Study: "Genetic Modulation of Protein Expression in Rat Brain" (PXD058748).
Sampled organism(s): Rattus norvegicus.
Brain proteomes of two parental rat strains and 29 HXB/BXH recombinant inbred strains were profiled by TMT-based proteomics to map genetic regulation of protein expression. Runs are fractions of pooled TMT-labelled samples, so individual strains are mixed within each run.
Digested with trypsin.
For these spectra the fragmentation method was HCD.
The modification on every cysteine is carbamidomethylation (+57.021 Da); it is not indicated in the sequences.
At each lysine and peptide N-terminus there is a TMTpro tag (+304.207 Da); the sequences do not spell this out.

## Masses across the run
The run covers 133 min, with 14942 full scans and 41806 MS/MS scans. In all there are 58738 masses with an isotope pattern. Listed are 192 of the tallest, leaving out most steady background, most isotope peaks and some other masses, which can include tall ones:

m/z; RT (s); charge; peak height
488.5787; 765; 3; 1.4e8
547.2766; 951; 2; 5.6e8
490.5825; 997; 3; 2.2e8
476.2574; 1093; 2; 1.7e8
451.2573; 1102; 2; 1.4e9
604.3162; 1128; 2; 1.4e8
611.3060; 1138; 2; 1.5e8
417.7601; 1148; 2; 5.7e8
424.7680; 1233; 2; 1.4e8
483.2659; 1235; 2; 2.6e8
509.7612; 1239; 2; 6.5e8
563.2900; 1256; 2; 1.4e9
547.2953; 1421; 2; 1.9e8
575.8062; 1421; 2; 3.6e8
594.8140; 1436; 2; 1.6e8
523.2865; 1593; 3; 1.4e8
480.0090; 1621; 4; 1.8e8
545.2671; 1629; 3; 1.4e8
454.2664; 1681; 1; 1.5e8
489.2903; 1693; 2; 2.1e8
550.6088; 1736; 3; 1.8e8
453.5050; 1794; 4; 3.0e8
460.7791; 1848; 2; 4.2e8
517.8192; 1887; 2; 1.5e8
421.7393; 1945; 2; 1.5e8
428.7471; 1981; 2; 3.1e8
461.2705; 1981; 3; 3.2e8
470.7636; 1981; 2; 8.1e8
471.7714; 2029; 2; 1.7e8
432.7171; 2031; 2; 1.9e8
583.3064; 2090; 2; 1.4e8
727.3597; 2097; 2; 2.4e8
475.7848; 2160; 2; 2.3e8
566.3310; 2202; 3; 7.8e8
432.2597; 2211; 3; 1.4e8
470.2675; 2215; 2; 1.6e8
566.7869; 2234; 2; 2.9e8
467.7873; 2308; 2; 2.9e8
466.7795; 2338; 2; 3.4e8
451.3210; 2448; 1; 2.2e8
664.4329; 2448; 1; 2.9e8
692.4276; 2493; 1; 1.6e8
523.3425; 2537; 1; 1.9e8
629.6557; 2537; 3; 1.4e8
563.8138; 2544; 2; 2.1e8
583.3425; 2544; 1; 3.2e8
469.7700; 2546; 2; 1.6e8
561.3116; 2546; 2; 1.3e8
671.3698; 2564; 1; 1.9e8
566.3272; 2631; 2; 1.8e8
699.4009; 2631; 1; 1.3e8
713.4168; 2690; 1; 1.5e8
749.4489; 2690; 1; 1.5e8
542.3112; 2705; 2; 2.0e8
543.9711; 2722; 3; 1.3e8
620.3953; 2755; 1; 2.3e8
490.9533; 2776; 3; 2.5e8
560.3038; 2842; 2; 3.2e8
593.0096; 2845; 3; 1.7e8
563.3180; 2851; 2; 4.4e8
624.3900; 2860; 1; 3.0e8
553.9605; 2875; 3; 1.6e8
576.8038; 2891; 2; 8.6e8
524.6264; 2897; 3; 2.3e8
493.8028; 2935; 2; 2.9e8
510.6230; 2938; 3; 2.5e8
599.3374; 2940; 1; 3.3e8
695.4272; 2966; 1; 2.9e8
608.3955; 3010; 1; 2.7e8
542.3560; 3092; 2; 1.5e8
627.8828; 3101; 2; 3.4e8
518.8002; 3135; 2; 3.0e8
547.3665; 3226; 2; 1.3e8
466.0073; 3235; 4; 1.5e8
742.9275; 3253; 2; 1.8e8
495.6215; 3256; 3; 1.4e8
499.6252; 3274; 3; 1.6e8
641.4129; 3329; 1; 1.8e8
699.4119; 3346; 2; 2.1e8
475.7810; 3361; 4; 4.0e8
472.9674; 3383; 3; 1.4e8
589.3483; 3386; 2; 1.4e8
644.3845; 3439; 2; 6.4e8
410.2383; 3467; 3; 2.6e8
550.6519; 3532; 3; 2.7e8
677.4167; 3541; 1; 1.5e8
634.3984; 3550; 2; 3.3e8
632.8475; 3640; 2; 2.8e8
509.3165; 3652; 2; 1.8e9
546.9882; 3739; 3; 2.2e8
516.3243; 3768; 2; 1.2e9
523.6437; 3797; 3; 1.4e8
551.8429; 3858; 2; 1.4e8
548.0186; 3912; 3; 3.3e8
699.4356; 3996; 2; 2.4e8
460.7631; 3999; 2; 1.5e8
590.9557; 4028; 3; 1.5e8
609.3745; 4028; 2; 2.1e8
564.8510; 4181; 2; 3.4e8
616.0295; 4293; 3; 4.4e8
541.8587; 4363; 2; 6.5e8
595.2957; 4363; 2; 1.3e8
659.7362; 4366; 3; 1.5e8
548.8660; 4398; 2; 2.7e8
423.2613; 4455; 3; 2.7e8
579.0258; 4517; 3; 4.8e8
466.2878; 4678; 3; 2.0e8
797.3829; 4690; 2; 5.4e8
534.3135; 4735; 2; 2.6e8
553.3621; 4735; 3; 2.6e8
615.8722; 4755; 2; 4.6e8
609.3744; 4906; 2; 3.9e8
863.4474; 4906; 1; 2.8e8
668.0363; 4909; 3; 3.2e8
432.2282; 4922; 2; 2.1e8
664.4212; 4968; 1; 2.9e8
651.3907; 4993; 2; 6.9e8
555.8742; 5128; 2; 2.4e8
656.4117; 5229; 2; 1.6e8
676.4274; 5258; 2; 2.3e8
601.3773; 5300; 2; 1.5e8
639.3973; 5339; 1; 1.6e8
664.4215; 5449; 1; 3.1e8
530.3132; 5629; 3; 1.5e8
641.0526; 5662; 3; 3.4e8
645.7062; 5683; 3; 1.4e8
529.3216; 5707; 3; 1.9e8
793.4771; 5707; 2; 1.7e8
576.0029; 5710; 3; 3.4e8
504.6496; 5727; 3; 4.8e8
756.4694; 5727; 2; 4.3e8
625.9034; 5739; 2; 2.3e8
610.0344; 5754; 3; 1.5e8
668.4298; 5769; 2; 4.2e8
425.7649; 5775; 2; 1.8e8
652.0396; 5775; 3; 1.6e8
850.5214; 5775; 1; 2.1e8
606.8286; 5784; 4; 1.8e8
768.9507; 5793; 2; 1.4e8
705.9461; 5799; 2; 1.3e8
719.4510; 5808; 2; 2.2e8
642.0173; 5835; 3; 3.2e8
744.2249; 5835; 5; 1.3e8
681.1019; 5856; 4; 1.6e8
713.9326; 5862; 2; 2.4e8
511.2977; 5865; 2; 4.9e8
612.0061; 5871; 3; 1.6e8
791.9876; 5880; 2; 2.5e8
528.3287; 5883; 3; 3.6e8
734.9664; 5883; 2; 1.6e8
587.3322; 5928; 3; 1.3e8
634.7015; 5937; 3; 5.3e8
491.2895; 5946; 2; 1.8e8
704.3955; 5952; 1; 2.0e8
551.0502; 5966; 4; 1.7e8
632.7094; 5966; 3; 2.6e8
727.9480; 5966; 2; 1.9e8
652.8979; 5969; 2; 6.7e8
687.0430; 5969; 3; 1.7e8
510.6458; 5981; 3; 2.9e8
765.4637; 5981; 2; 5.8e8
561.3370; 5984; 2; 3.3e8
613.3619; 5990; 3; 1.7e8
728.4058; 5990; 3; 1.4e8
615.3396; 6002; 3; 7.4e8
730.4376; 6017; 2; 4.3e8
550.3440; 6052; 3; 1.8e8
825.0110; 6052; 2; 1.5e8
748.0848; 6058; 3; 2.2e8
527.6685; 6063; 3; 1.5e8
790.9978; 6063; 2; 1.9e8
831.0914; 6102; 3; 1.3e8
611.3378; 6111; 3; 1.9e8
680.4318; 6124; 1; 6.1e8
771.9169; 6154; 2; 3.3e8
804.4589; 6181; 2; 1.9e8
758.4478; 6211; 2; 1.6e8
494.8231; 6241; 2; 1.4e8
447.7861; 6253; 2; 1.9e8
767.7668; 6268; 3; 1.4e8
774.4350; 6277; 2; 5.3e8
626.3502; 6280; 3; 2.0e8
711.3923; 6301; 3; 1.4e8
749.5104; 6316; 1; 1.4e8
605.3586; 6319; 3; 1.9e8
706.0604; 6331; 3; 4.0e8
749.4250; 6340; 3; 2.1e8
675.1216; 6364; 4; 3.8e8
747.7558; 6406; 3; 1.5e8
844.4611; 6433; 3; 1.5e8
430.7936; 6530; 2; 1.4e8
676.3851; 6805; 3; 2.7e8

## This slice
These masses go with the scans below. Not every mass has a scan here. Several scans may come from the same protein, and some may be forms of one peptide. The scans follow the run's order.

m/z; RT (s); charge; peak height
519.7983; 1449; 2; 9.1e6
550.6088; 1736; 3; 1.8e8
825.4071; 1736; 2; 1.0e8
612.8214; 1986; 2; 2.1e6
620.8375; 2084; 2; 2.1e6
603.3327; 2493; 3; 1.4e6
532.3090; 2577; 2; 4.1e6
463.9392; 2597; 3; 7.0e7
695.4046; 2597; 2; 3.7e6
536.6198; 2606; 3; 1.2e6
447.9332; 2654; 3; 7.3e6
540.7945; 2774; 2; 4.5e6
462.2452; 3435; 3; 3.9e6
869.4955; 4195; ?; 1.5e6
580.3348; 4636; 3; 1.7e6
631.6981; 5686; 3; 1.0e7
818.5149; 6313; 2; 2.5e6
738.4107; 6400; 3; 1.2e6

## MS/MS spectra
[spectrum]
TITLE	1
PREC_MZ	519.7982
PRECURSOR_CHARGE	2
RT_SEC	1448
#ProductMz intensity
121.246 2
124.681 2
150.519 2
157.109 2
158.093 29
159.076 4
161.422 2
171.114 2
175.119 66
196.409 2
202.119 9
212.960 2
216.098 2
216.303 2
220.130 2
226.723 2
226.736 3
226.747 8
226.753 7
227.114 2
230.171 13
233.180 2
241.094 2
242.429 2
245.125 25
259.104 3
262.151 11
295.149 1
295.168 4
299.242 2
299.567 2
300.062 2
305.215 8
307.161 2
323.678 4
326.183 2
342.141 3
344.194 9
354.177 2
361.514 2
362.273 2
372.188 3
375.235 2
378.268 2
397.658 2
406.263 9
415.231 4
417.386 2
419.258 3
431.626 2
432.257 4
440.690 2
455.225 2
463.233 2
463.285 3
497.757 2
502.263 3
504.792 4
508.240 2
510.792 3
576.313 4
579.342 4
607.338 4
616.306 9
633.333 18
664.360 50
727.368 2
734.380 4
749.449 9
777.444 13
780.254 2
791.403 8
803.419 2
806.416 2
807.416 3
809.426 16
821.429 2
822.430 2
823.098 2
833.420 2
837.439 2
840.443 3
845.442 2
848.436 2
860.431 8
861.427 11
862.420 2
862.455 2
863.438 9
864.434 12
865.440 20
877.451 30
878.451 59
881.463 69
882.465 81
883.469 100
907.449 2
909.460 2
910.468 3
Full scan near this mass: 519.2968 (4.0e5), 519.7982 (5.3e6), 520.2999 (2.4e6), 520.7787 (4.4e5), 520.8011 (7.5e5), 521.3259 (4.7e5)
Hits:
  TGGSGLSR: confident, 98%
Source protein: Brain-enriched guanylate kinase-associated protein (Begain, O88881)
Peak annotations: 175.12 is y1; 664.36 is b5; 158.09 is y1-17; 245.13 is y2-17; 633.33 is y7; 777.44 is b6; 262.15 is y2; 749.45 is a6; 406.26 is b1; 616.31 is y7-17; 305.22 is tag ion; 432.26 is y4; 576.31 is y6; 415.23 is y4-17; 607.34 is b4; 579.34 is a4; 259.10 is internal GGSG; 510.79 is p-18^2; 463.29 is b2; 502.26 is y5-17; 375.24 is y3; 378.27 is a1; 157.11 is y1-18

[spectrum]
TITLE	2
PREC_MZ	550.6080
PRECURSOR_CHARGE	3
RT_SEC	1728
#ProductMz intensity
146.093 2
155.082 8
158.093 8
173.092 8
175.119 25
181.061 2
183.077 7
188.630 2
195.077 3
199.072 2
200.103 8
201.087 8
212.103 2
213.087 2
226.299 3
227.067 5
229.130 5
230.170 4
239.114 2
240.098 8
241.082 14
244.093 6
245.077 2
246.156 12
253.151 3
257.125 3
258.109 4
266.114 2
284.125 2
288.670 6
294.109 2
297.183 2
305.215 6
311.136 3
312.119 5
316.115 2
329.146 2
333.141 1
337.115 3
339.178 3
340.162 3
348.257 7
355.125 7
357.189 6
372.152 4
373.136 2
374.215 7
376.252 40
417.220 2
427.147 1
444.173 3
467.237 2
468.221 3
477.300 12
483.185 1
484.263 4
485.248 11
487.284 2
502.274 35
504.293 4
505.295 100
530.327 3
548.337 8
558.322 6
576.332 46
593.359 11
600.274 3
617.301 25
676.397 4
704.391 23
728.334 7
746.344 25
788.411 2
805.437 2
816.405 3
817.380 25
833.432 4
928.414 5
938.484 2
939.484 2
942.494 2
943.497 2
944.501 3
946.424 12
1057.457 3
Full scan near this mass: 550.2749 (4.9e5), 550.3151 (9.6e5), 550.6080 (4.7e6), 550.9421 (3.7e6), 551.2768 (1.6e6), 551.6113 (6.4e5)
Hits:
  AEAQEAEDQQAR: confident, 99%
Source protein: Proprotein convertase subtilisin/kexin type 1 inhibitor (Pcsk1n, A0ABK0LIQ8)
Peak annotations: 505.30 is b2; 576.33 is b3; 376.25 is b1; 502.27 is y4; 617.30 is y5; 175.12 is y1; 817.38 is y7; 746.34 is y6; 704.39 is b4; 246.16 is y2; 946.42 is y8; 477.30 is a2; 485.25 is y4-17; 173.09 is internal EA-28; 200.10 is internal AQ; 240.10 is internal QE-18; 158.09 is y1-17; 548.34 is a3; 201.09 is internal EA; 348.26 is a1; 355.13 is internal EDQ-18; 728.33 is y6-18; 183.08 is internal EA-18; 374.22 is y3; 244.09 is internal DQ; 558.32 is b3-18; 305.22 is tag ion; 357.19 is y3-17; 928.41 is y8-18; 229.13 is y2-17; 227.07 is internal ED-18; 676.40 is a4; 372.15 is internal DQQ; 833.43 is b5; 484.26 is y4-18; 258.11 is internal QE; 257.13 is internal QQ; 600.27 is y5-17; 311.14 is internal EAQ-18; 816.41 is b5-17; 1057.46 is y9-17; 444.17 is internal AEDQ; 487.28 is b2-18; 316.12 is internal AED; 245.08 is internal ED; 373.14 is internal EDQ; 805.44 is a5; 329.15 is internal EAQ

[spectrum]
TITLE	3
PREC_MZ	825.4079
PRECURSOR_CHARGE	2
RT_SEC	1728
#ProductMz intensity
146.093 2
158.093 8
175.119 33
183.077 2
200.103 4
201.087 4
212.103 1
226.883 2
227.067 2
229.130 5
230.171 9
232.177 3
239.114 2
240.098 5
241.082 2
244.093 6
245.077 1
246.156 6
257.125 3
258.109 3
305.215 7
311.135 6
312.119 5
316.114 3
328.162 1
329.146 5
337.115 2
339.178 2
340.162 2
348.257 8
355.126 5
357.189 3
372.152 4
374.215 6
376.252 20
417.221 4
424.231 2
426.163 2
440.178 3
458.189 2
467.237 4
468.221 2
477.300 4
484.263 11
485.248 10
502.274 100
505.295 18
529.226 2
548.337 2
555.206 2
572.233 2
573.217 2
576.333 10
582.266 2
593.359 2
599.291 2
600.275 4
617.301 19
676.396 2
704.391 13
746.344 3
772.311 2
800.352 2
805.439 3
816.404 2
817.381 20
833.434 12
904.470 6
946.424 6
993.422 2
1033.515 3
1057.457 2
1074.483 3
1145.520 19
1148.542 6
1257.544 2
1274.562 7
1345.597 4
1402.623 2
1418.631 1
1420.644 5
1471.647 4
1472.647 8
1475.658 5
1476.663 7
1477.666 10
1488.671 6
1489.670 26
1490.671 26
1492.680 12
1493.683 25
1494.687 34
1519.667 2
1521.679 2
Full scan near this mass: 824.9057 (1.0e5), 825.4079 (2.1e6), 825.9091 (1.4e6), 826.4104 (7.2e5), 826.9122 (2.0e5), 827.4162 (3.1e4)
The same neutral mass as scan 2, in a different charge state and at about the same time. Recurring here: scan 2's y1, y2, y3, y4, y5, y6, y7 and y8.
Hits:
  AEAQEAEDQQAR: confident, 99%
Source protein: Proprotein convertase subtilisin/kexin type 1 inhibitor (Pcsk1n, A0ABK0LIQ8)
Peak annotations: 502.27 is y4; 175.12 is y1; 817.38 is y7; 376.25 is b1; 617.30 is y5; 1145.52 is y10; 505.30 is b2; 704.39 is b4; 833.43 is b5; 484.26 is y4-18; 576.33 is b3; 485.25 is y4-17; 158.09 is y1-17; 348.26 is a1; 1274.56 is y11; 305.22 is tag ion; 246.16 is y2; 374.22 is y3; 1148.54 is b8; 311.14 is internal EAQ-18; 946.42 is y8; 244.09 is internal DQ; 904.47 is b6; 240.10 is internal QE-18; 229.13 is y2-17; 329.15 is internal EAQ; 600.28 is y5-17; 201.09 is internal EA; 477.30 is a2; 200.10 is internal AQ; 372.15 is internal DQQ; 257.13 is internal QQ; 1074.48 is y9; 1033.52 is b7; 357.19 is y3-17; 746.34 is y6; 258.11 is internal QE; 316.11 is internal AED; 805.44 is a5; 676.40 is a4; 1057.46 is y9-17; 529.23 is y9-17^2; 227.07 is internal ED-18; 800.35 is y7-17; 548.34 is a3; 599.29 is y5-18; 183.08 is internal EA-18; 458.19 is internal EAQE; 816.40 is p-18^2; 1257.54 is y11-17; 328.16 is internal QQA; 245.08 is internal ED

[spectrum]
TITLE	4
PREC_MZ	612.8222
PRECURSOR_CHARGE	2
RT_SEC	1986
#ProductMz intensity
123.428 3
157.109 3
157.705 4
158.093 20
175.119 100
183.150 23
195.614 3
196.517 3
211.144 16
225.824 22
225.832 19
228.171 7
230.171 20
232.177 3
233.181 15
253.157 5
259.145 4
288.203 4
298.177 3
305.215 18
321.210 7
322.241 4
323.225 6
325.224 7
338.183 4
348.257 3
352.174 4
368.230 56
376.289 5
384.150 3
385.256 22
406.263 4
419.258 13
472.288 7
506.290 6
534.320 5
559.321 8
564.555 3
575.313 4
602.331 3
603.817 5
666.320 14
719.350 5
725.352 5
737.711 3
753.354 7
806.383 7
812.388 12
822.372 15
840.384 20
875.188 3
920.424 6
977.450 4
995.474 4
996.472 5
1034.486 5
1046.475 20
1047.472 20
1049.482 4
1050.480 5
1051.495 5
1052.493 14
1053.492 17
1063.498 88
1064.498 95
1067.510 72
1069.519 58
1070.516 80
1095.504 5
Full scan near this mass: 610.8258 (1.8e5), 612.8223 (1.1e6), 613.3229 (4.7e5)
Hits:
  NSCSSPLR: confident, 99%
Source protein: A-kinase anchor protein 10, mitochondrial (Akap10, A0A8I6ABZ8)
Peak annotations: 175.12 is y1; 368.23 is y3-17; 385.26 is y3; 840.38 is b5; 158.09 is y1-17; 305.22 is tag ion; 822.37 is b5-18; 666.32 is b3; 419.26 is b1; 812.39 is a5; 559.32 is y5; 472.29 is y4; 753.35 is b4; 806.38 is y7; 506.29 is b2; 719.35 is y6; 603.82 is p-18^2; 288.20 is y2; 298.18 is internal SPL; 157.11 is y1-18

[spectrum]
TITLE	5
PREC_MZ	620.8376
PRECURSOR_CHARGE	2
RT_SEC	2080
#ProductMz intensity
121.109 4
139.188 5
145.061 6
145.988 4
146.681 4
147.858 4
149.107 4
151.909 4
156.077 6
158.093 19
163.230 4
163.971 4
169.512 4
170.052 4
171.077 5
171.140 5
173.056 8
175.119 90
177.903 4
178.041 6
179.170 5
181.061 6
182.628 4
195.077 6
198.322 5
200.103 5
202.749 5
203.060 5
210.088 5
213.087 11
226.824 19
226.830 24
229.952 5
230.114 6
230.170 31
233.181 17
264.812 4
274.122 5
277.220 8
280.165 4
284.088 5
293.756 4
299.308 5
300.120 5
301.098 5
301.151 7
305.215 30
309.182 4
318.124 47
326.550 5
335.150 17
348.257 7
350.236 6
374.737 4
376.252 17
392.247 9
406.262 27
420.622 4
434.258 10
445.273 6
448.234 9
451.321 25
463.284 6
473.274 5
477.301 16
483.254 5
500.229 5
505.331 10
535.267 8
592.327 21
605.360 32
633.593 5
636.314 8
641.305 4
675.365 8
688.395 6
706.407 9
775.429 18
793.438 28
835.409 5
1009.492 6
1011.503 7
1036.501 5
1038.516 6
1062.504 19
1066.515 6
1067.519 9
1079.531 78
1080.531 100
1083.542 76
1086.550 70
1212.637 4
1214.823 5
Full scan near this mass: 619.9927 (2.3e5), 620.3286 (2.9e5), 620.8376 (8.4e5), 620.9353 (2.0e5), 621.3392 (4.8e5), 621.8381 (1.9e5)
Hits:
  TAQTSICR: confident, 99%
Source protein: HECT domain E3 ubiquitin protein ligase 4 (Hectd4, A0A8I5ZZM0)
Peak annotations: 175.12 is y1; 318.12 is y2-17; 605.36 is b3; 305.22 is tag ion; 793.44 is b5; 406.26 is b1; 158.09 is y1-17; 775.43 is b5-18; 335.15 is y2; 477.30 is b2; 706.41 is b4; 448.23 is y3; 535.27 is y4; 636.31 is y5; 301.15 is internal AQT; 688.40 is b4-18; 835.41 is y7

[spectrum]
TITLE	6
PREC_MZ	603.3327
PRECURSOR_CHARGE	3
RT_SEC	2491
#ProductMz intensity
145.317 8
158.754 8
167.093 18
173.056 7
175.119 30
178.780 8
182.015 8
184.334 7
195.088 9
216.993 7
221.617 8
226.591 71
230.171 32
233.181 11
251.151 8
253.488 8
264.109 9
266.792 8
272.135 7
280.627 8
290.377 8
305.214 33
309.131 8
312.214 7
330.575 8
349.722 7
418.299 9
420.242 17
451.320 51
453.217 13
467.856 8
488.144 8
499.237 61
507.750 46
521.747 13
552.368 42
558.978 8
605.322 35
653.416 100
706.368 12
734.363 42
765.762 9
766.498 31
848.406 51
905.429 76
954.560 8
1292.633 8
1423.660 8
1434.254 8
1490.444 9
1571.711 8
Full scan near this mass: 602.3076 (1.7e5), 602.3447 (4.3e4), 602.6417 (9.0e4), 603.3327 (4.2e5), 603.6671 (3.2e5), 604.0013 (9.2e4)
Hits:
  DGQENGHITTK: confident, 99%
Source protein: Cation-independent mannose-6-phosphate receptor (Igf2r, G3V824)
Peak annotations: 653.42 is y3; 905.43 is b6; 451.32 is y1; 848.41 is b5; 734.36 is b4; 552.37 is y2; 605.32 is b3; 305.21 is tag ion; 766.50 is y4; 167.09 is internal GH-28; 420.24 is b1; 521.75 is b7^2; 706.37 is a4; 195.09 is internal GH; 251.15 is internal HI; 309.13 is internal NGH

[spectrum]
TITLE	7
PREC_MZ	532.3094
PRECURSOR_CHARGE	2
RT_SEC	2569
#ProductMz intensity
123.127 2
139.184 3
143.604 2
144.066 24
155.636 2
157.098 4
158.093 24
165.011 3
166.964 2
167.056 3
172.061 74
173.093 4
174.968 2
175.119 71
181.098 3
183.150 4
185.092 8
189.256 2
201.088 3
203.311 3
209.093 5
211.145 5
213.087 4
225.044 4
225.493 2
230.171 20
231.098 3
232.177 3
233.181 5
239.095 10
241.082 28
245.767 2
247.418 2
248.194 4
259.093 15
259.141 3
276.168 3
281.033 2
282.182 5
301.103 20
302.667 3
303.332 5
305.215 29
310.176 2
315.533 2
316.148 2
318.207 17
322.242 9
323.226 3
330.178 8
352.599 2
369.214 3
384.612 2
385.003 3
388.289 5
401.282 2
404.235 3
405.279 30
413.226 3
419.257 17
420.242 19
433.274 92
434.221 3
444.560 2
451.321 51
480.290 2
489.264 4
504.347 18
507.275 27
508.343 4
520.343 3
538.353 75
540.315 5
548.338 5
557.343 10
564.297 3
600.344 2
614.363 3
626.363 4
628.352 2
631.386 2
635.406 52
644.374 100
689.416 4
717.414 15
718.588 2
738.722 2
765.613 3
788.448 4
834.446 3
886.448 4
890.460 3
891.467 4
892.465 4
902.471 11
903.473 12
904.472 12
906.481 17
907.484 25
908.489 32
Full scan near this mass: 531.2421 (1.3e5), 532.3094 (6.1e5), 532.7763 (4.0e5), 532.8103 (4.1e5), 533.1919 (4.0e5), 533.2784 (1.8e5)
Hits:
  DSPLATR: probable, 90%
Source protein: Ubiquitin conjugation factor E4 (Ube4b, A0A8I6GAW9)
Peak annotations: 644.37 is y6; 175.12 is y1; 305.22 is tag ion; 507.28 is b2; 158.09 is y1-17; 420.24 is b1; 717.41 is b4; 557.34 is y5; 330.18 is y3-17; 540.32 is y5-17; 282.18 is internal PLA; 489.26 is b2-18; 788.45 is b5; 689.42 is a4; 626.36 is y6-18; 276.17 is y2; 259.14 is y2-17; 369.21 is internal SPLA

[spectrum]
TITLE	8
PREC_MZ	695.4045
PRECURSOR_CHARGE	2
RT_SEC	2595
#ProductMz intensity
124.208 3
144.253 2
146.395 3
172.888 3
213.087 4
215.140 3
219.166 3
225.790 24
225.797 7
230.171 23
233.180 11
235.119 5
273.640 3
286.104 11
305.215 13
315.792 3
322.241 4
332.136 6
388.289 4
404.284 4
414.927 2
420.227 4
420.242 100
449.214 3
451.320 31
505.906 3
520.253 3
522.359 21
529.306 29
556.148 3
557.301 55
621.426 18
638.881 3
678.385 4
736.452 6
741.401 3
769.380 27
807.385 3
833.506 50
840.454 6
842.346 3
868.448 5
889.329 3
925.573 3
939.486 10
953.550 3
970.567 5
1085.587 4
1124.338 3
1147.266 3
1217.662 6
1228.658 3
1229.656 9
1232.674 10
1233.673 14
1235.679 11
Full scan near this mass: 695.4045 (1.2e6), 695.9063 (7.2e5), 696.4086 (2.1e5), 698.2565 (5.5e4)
Hits:
  DHPDVAK: confident, 99%
Source protein: Kinesin light chain 1 (Klc1, P37285) (or a close relative)
Peak annotations: 420.24 is b1; 557.30 is b2; 833.51 is y5; 451.32 is y1; 529.31 is a2; 769.38 is b4; 522.36 is y2; 621.43 is y3; 305.22 is tag ion; 939.49 is b6; 736.45 is y4; 840.45 is a5; 868.45 is b5; 970.57 is y6; 235.12 is internal HP; 213.09 is internal PD; 449.21 is internal HPDV

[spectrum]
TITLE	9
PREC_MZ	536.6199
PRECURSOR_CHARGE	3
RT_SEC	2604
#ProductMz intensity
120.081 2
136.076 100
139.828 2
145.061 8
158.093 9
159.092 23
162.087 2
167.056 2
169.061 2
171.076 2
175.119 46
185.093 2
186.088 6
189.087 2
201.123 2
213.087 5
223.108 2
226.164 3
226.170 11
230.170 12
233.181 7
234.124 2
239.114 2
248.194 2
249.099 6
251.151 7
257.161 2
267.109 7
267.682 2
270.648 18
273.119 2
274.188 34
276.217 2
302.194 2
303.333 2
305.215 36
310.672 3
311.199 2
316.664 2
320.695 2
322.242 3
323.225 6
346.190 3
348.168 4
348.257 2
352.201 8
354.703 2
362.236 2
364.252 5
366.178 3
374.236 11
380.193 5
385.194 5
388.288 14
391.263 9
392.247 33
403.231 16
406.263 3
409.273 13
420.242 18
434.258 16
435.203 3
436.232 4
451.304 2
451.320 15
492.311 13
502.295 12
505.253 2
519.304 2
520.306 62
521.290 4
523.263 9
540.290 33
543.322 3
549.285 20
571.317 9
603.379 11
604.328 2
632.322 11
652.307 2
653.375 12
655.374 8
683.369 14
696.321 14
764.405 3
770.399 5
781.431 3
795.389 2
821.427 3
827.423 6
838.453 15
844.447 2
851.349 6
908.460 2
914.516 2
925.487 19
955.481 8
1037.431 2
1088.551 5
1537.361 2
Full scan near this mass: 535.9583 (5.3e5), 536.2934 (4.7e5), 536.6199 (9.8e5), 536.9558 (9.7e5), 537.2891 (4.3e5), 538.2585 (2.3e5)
Hits:
  SQYSGQLHEVR: confident, 99%
Source protein: Oxysterol-binding protein (Osbpl10, F1LWM8)
Peak annotations: 136.08 is Imm-Y; 520.31 is b2; 175.12 is y1; 305.22 is tag ion; 274.19 is y2; 392.25 is b1; 540.29 is y4; 925.49 is y8; 270.65 is y4^2; 403.23 is y3; 838.45 is y7; 683.37 is b3; 492.31 is a2; 502.30 is b2-18; 653.38 is y5; 523.26 is y4-17; 158.09 is y1-17; 655.37 is a3; 955.48 is b6; 145.06 is internal SG; 251.15 is internal LH; 267.11 is internal HE; 827.42 is b5; 186.09 is internal GQ; 249.10 is internal HE-18; 1088.55 is y9; 364.25 is a1; 380.19 is internal LHE; 770.40 is b4; 436.23 is internal GQLH; 348.17 is internal HEV-18; 366.18 is internal HEV; 821.43 is y7-17; 781.43 is y6; 764.41 is y6-17; 273.12 is internal SGQ; 239.11 is internal HE-28; 257.16 is y2-17; 908.46 is y8-17

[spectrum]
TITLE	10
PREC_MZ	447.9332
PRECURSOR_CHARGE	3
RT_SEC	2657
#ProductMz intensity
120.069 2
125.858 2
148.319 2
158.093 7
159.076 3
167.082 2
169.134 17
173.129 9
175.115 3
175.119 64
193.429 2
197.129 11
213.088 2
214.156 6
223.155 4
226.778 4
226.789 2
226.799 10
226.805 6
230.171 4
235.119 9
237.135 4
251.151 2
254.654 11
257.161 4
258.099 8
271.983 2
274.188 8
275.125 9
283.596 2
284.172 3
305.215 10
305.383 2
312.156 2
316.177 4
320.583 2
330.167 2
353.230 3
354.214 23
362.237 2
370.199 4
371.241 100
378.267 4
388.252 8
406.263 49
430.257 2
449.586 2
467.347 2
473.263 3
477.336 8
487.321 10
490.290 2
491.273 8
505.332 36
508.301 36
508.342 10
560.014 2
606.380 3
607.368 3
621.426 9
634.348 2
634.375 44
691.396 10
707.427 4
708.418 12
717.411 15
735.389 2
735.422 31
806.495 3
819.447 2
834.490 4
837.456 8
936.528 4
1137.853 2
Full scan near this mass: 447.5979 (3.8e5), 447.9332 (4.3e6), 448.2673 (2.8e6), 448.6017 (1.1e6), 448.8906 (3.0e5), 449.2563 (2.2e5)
Hits:
  TVETVHPVR: confident, 99%
Source protein: HECT domain E3 ubiquitin protein ligase 4 (Hectd4, A0A8I5ZZM0)
Peak annotations: 371.24 is y3; 175.12 is y1; 406.26 is b1; 634.38 is b3; 505.33 is b2; 508.30 is y4; 735.42 is b4; 354.21 is y3-17; 169.13 is internal PV-28; 717.41 is b4-18; 708.42 is y6; 197.13 is internal PV; 254.65 is y4^2; 691.40 is y6-17; 305.22 is tag ion; 487.32 is b2-18; 235.12 is internal HP; 274.19 is y2; 837.46 is y7; 491.27 is y4-17; 477.34 is a2; 158.09 is y1-17; 257.16 is y2-17; 834.49 is b5; 237.14 is internal VH; 378.27 is a1; 936.53 is y8; 707.43 is a4; 607.37 is y5; 353.23 is y3-18; 606.38 is a3; 806.50 is a5; 490.29 is y4-18; 819.45 is y7-18; 312.16 is internal VET-18; 330.17 is internal VET

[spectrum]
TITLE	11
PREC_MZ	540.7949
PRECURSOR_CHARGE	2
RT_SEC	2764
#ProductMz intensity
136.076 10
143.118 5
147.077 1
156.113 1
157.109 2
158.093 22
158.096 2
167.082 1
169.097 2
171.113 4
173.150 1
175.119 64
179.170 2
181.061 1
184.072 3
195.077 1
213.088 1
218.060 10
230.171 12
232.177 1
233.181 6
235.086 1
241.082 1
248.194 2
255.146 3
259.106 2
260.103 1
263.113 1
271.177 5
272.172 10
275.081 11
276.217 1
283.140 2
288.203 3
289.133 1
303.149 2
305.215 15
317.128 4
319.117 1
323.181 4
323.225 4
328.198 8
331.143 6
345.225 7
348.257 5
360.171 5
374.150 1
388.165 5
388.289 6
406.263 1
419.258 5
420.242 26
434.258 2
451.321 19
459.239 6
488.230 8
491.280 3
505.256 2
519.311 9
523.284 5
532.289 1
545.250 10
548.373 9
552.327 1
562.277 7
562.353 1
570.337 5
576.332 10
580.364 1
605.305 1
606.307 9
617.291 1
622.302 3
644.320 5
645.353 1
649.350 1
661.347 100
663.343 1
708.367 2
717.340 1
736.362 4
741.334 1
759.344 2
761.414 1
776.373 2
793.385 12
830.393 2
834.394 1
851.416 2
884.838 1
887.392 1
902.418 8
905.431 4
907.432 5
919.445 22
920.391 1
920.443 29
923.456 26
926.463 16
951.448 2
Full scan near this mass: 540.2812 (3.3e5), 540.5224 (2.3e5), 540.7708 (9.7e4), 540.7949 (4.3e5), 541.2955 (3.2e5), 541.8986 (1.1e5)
Hits:
  DVGCGLR: confident, 99%
Source protein: Probable E3 ubiquitin-protein ligase HERC4 (Herc4, Q5PQN1)
Peak annotations: 661.35 is y6; 175.12 is y1; 420.24 is b1; 158.09 is y1-17; 305.22 is tag ion; 793.39 is b5; 275.08 is internal GCG; 218.06 is internal GC; 545.25 is y5-17; 576.33 is b3; 519.31 is b2; 488.23 is y4-17; 328.20 is y3-17; 562.28 is y5; 345.23 is y3; 331.14 is internal CGL; 271.18 is y2-17; 388.17 is internal GCGL; 143.12 is internal GL-28; 644.32 is y6-17; 736.36 is b4; 171.11 is internal GL; 317.13 is internal VGC; 288.20 is y2; 708.37 is a4; 157.11 is y1-18; 505.26 is y4; 374.15 is internal VGCG

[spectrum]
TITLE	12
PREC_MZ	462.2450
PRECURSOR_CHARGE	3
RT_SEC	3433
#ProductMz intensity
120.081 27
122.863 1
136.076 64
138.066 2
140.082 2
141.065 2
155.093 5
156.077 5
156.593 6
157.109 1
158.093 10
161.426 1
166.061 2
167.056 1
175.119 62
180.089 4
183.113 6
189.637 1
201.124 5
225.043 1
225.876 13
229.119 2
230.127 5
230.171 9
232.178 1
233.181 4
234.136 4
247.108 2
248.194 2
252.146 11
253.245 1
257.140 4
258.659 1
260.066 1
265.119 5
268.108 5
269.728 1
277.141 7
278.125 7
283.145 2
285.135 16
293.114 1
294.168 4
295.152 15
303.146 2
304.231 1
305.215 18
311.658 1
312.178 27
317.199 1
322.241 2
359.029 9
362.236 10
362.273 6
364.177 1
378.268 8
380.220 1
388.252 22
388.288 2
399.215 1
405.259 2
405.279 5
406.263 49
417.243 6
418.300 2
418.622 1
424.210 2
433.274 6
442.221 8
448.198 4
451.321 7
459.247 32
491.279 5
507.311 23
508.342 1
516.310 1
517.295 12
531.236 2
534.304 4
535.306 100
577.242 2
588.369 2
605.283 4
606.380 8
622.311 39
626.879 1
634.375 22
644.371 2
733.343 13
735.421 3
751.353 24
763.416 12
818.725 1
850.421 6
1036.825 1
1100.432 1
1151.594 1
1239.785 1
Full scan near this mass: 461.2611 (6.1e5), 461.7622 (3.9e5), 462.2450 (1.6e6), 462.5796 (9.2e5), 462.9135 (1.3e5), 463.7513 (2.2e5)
Hits:
  TEVEYFHR: confident, 99%
Source protein: Vacuolar protein sorting 13 homolog A (Vps13a, A0A8I6A4A2)
Peak annotations: 535.31 is b2; 136.08 is Imm-Y; 175.12 is y1; 406.26 is b1; 622.31 is y4; 459.25 is y3; 120.08 is Imm-F; 312.18 is y2; 751.35 is y5; 507.31 is a2; 634.38 is b3; 305.22 is tag ion; 285.14 is internal FH; 295.15 is y2-17; 733.34 is y5-18; 763.42 is b4; 517.30 is b2-18; 158.09 is y1-17; 378.27 is a1; 442.22 is y3-17; 606.38 is a3; 156.59 is y2^2; 850.42 is y6; 201.12 is internal EV-28; 265.12 is internal EY-28; 230.13 is y3^2; 605.28 is y4-17; 448.20 is internal YFH; 294.17 is y2-18; 257.14 is internal FH-28; 735.42 is a4; 303.15 is y4-17^2; 577.24 is internal EYFH; 229.12 is internal EV; 311.66 is y4^2; 293.11 is internal EY; 157.11 is y1-18

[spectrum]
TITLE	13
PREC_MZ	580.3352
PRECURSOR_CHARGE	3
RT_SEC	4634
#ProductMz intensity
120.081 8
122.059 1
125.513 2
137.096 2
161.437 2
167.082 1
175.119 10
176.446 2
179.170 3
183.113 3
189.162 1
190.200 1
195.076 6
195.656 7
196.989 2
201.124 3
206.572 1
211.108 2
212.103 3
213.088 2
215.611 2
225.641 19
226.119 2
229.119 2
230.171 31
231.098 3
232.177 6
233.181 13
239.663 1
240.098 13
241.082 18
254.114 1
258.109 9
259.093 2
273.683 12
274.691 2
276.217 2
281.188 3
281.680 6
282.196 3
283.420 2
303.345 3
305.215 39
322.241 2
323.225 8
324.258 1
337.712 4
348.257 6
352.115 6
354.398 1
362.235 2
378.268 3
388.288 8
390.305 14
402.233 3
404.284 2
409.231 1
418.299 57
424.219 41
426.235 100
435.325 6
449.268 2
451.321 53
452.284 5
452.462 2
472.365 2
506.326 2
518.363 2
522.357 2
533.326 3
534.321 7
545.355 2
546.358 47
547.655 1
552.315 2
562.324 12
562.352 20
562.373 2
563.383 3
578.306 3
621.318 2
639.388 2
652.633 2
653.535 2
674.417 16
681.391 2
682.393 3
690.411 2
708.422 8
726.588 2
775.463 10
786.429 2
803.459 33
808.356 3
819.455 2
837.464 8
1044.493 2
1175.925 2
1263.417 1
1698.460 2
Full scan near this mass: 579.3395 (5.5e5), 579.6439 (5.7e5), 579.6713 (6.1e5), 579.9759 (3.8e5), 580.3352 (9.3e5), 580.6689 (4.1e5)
Hits:
  IQQEVEEQK: confident, 99%
Source protein: IQ calmodulin-binding motif-containing protein 1 (Iqcb1, A0A8I5ZLP5)
Peak annotations: 418.30 is b1; 451.32 is y1; 546.36 is b2; 305.22 is tag ion; 803.46 is b4; 562.35 is y2-17; 674.42 is b3; 390.31 is a1; 775.46 is a4; 708.42 is y3; 837.46 is y4; 281.68 is y2-17^2; 518.36 is a2; 786.43 is b4-17; 690.41 is y3-18; 819.46 is y4-18

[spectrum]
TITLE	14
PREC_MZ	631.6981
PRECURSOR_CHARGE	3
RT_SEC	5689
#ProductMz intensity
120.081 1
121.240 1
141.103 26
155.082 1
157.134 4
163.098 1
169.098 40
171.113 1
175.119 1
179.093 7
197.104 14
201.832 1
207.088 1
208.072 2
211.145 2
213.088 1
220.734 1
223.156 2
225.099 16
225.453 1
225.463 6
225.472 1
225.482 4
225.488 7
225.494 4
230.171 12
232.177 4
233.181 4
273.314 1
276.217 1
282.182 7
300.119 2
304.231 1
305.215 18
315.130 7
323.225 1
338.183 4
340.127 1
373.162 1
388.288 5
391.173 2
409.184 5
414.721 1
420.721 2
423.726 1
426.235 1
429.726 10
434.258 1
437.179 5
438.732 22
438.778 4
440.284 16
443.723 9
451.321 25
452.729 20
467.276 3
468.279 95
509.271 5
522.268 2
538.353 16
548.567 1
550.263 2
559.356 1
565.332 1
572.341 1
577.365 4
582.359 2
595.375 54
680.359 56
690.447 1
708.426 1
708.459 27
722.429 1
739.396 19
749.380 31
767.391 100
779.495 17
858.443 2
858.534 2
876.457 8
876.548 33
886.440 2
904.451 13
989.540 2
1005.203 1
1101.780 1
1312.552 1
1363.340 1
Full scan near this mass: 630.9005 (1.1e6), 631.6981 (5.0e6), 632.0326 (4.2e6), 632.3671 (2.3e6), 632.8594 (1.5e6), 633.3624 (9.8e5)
Hits:
  YPDSHLPALGSK: confident, 99%
Source protein: Enhancer trap locus 4 (Etl4, A0A8I6GEH8)
Peak annotations: 767.39 is b4; 468.28 is b1; 680.36 is b3; 595.38 is y3; 169.10 is internal PA; 876.55 is y6; 749.38 is b4-18; 708.46 is y4; 141.10 is internal PA-28; 451.32 is y1; 452.73 is b5^2; 739.40 is a4; 305.22 is tag ion; 779.50 is y5; 440.28 is a1; 538.35 is y2; 225.10 is internal SH; 197.10 is internal SH-28; 904.45 is b5; 443.72 is b5-18^2; 876.46 is a5; 282.18 is internal LPA; 509.27 is b6^2; 437.18 is internal PDSH; 577.37 is y3-18; 438.78 is y6^2; 338.18 is internal SHL; 300.12 is internal PDS; 886.44 is b5-18; 550.26 is internal PDSHL; 858.53 is y6-18; 211.15 is internal LP; 213.09 is internal PD; 207.09 is internal SH-18; 690.45 is y4-18; 171.11 is internal LG; 565.33 is b2; 340.13 is internal DSH; 426.24 is internal PALGS

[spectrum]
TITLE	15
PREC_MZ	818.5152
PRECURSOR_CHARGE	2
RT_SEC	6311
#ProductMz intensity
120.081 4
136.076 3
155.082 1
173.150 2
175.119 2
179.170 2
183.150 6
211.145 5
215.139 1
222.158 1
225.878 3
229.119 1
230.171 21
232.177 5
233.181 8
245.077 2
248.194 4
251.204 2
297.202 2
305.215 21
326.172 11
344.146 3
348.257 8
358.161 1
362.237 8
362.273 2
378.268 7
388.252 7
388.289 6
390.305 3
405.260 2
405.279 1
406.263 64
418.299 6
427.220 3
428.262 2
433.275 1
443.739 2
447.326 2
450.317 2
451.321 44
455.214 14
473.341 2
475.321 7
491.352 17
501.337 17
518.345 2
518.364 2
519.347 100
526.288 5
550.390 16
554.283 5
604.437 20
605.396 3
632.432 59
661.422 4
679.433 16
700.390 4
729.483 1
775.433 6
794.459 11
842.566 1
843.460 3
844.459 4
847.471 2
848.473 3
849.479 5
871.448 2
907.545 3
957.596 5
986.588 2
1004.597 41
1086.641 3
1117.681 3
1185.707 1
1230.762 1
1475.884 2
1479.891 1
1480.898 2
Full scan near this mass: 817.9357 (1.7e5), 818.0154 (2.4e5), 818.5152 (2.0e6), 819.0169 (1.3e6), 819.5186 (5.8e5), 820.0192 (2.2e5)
Hits:
  TLIPLDEVK: confident, 99%
Source protein: Importin 4 (Predicted), isoform CRA_b (Ipo4, A6KH24)
Peak annotations: 519.35 is b2; 406.26 is b1; 632.43 is b3; 451.32 is y1; 1004.60 is y6; 305.22 is tag ion; 604.44 is a3; 501.34 is b2-18; 491.35 is a2; 550.39 is y2; 679.43 is y3; 455.21 is internal PLDE; 794.46 is y4; 326.17 is internal PLD; 378.27 is a1; 183.15 is internal IP-28; 554.28 is internal PLDEV; 957.60 is b6; 211.15 is internal IP; 661.42 is y3-18; 907.55 is y5; 1117.68 is y7; 1086.64 is b7; 344.15 is internal DEV; 986.59 is y6-18; 245.08 is internal DE; 358.16 is internal LDE; 1185.71 is b8; 229.12 is internal LD; 1230.76 is y8; 842.57 is b5; 729.48 is b4

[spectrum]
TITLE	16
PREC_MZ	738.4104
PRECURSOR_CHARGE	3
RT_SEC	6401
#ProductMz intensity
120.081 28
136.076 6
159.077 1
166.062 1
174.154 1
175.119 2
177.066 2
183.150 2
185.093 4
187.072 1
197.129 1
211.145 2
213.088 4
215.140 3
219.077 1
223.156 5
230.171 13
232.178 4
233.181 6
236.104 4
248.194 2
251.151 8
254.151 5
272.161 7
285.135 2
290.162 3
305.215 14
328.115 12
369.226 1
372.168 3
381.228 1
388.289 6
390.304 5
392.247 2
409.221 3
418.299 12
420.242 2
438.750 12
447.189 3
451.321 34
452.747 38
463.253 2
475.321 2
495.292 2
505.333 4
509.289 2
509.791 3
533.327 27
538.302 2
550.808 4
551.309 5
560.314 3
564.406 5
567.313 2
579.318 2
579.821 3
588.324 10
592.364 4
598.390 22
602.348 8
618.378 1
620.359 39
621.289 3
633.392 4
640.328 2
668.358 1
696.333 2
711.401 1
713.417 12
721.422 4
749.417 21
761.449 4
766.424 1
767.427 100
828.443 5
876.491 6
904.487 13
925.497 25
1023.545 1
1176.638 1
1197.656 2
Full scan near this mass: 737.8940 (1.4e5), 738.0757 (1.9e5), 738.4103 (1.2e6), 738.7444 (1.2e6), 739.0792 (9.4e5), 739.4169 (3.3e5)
Hits:
  IDSFHITGLPDDFK: confident, 99%
Source protein: Vacuolar protein sorting 13 homolog A (Vps13a, A0A8I6A4A2)
Peak annotations: 767.43 is b4; 620.36 is b3; 452.75 is b5^2; 451.32 is y1; 120.08 is Imm-F; 533.33 is b2; 925.50 is y5; 598.39 is y2; 749.42 is b4-18; 305.22 is tag ion; 904.49 is b5; 328.12 is internal PDD; 713.42 is y3; 418.30 is b1; 588.32 is b8^2; 251.15 is internal HI; 602.35 is b3-18; 272.16 is internal ITG; 876.49 is a5; 223.16 is internal HI-28; 828.44 is y4; 551.31 is b7-18^2 13C; 254.15 is internal ITG-18; 390.30 is a1; 550.81 is b7-18^2; 185.09 is internal PD-28; 213.09 is internal PD; 592.36 is a3; 505.33 is a2; 409.22 is internal HITG; 579.82 is b8-18^2 13C; 372.17 is internal SFH; 215.14 is internal IT; 509.29 is b6^2; 579.32 is b8-18^2; 463.25 is y5^2; 183.15 is internal LP-28; 285.14 is internal FH; 211.15 is internal LP; 159.08 is internal TG; 197.13 is internal IT-18

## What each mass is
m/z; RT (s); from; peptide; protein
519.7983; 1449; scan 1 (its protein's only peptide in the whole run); TGGSGLSR; Begain (rests on one peptide)
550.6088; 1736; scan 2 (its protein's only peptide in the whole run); AEAQEAEDQQAR; Pcsk1n (rests on one peptide)
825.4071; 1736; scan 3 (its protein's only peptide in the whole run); AEAQEAEDQQAR; Pcsk1n (rests on one peptide)
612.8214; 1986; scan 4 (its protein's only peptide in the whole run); NSCSSPLR; Akap10 (rests on one peptide)
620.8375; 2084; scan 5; TAQTSICR; Hectd4
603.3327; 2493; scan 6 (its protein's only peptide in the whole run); DGQENGHITTK; Igf2r (rests on one peptide)
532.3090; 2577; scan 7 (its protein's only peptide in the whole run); DSPLATR; Ube4b (rests on one peptide)
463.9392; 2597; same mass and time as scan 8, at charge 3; DHPDVAK; Klc1 (or a close relative)
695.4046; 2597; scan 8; DHPDVAK; Klc1 (or a close relative)
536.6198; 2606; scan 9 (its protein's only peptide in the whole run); SQYSGQLHEVR; Osbpl10 (rests on one peptide)
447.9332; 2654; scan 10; TVETVHPVR; Hectd4
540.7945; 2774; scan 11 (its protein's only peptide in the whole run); DVGCGLR; Herc4 (rests on one peptide)
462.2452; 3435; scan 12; TEVEYFHR; Vps13a
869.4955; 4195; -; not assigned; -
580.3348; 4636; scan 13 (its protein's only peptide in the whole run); IQQEVEEQK; Iqcb1 (rests on one peptide)
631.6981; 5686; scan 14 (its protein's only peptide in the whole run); YPDSHLPALGSK; Etl4 (rests on one peptide)
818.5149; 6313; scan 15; TLIPLDEVK; Ipo4
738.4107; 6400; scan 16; IDSFHITGLPDDFK; Vps13a

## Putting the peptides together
- Scans 5 and 10: 2 peptides of HECT domain E3 ubiquitin protein ligase 4 (Hectd4, A0A8I5ZZM0). These scans cover residues 1152-1160 and 2141-2148 of its 4506 residues.
- Scans 12 and 16: 2 peptides of Vacuolar protein sorting 13 homolog A (Vps13a, A0A8I6A4A2). These scans cover residues 536-549 and 2729-2736 of its 3167 residues.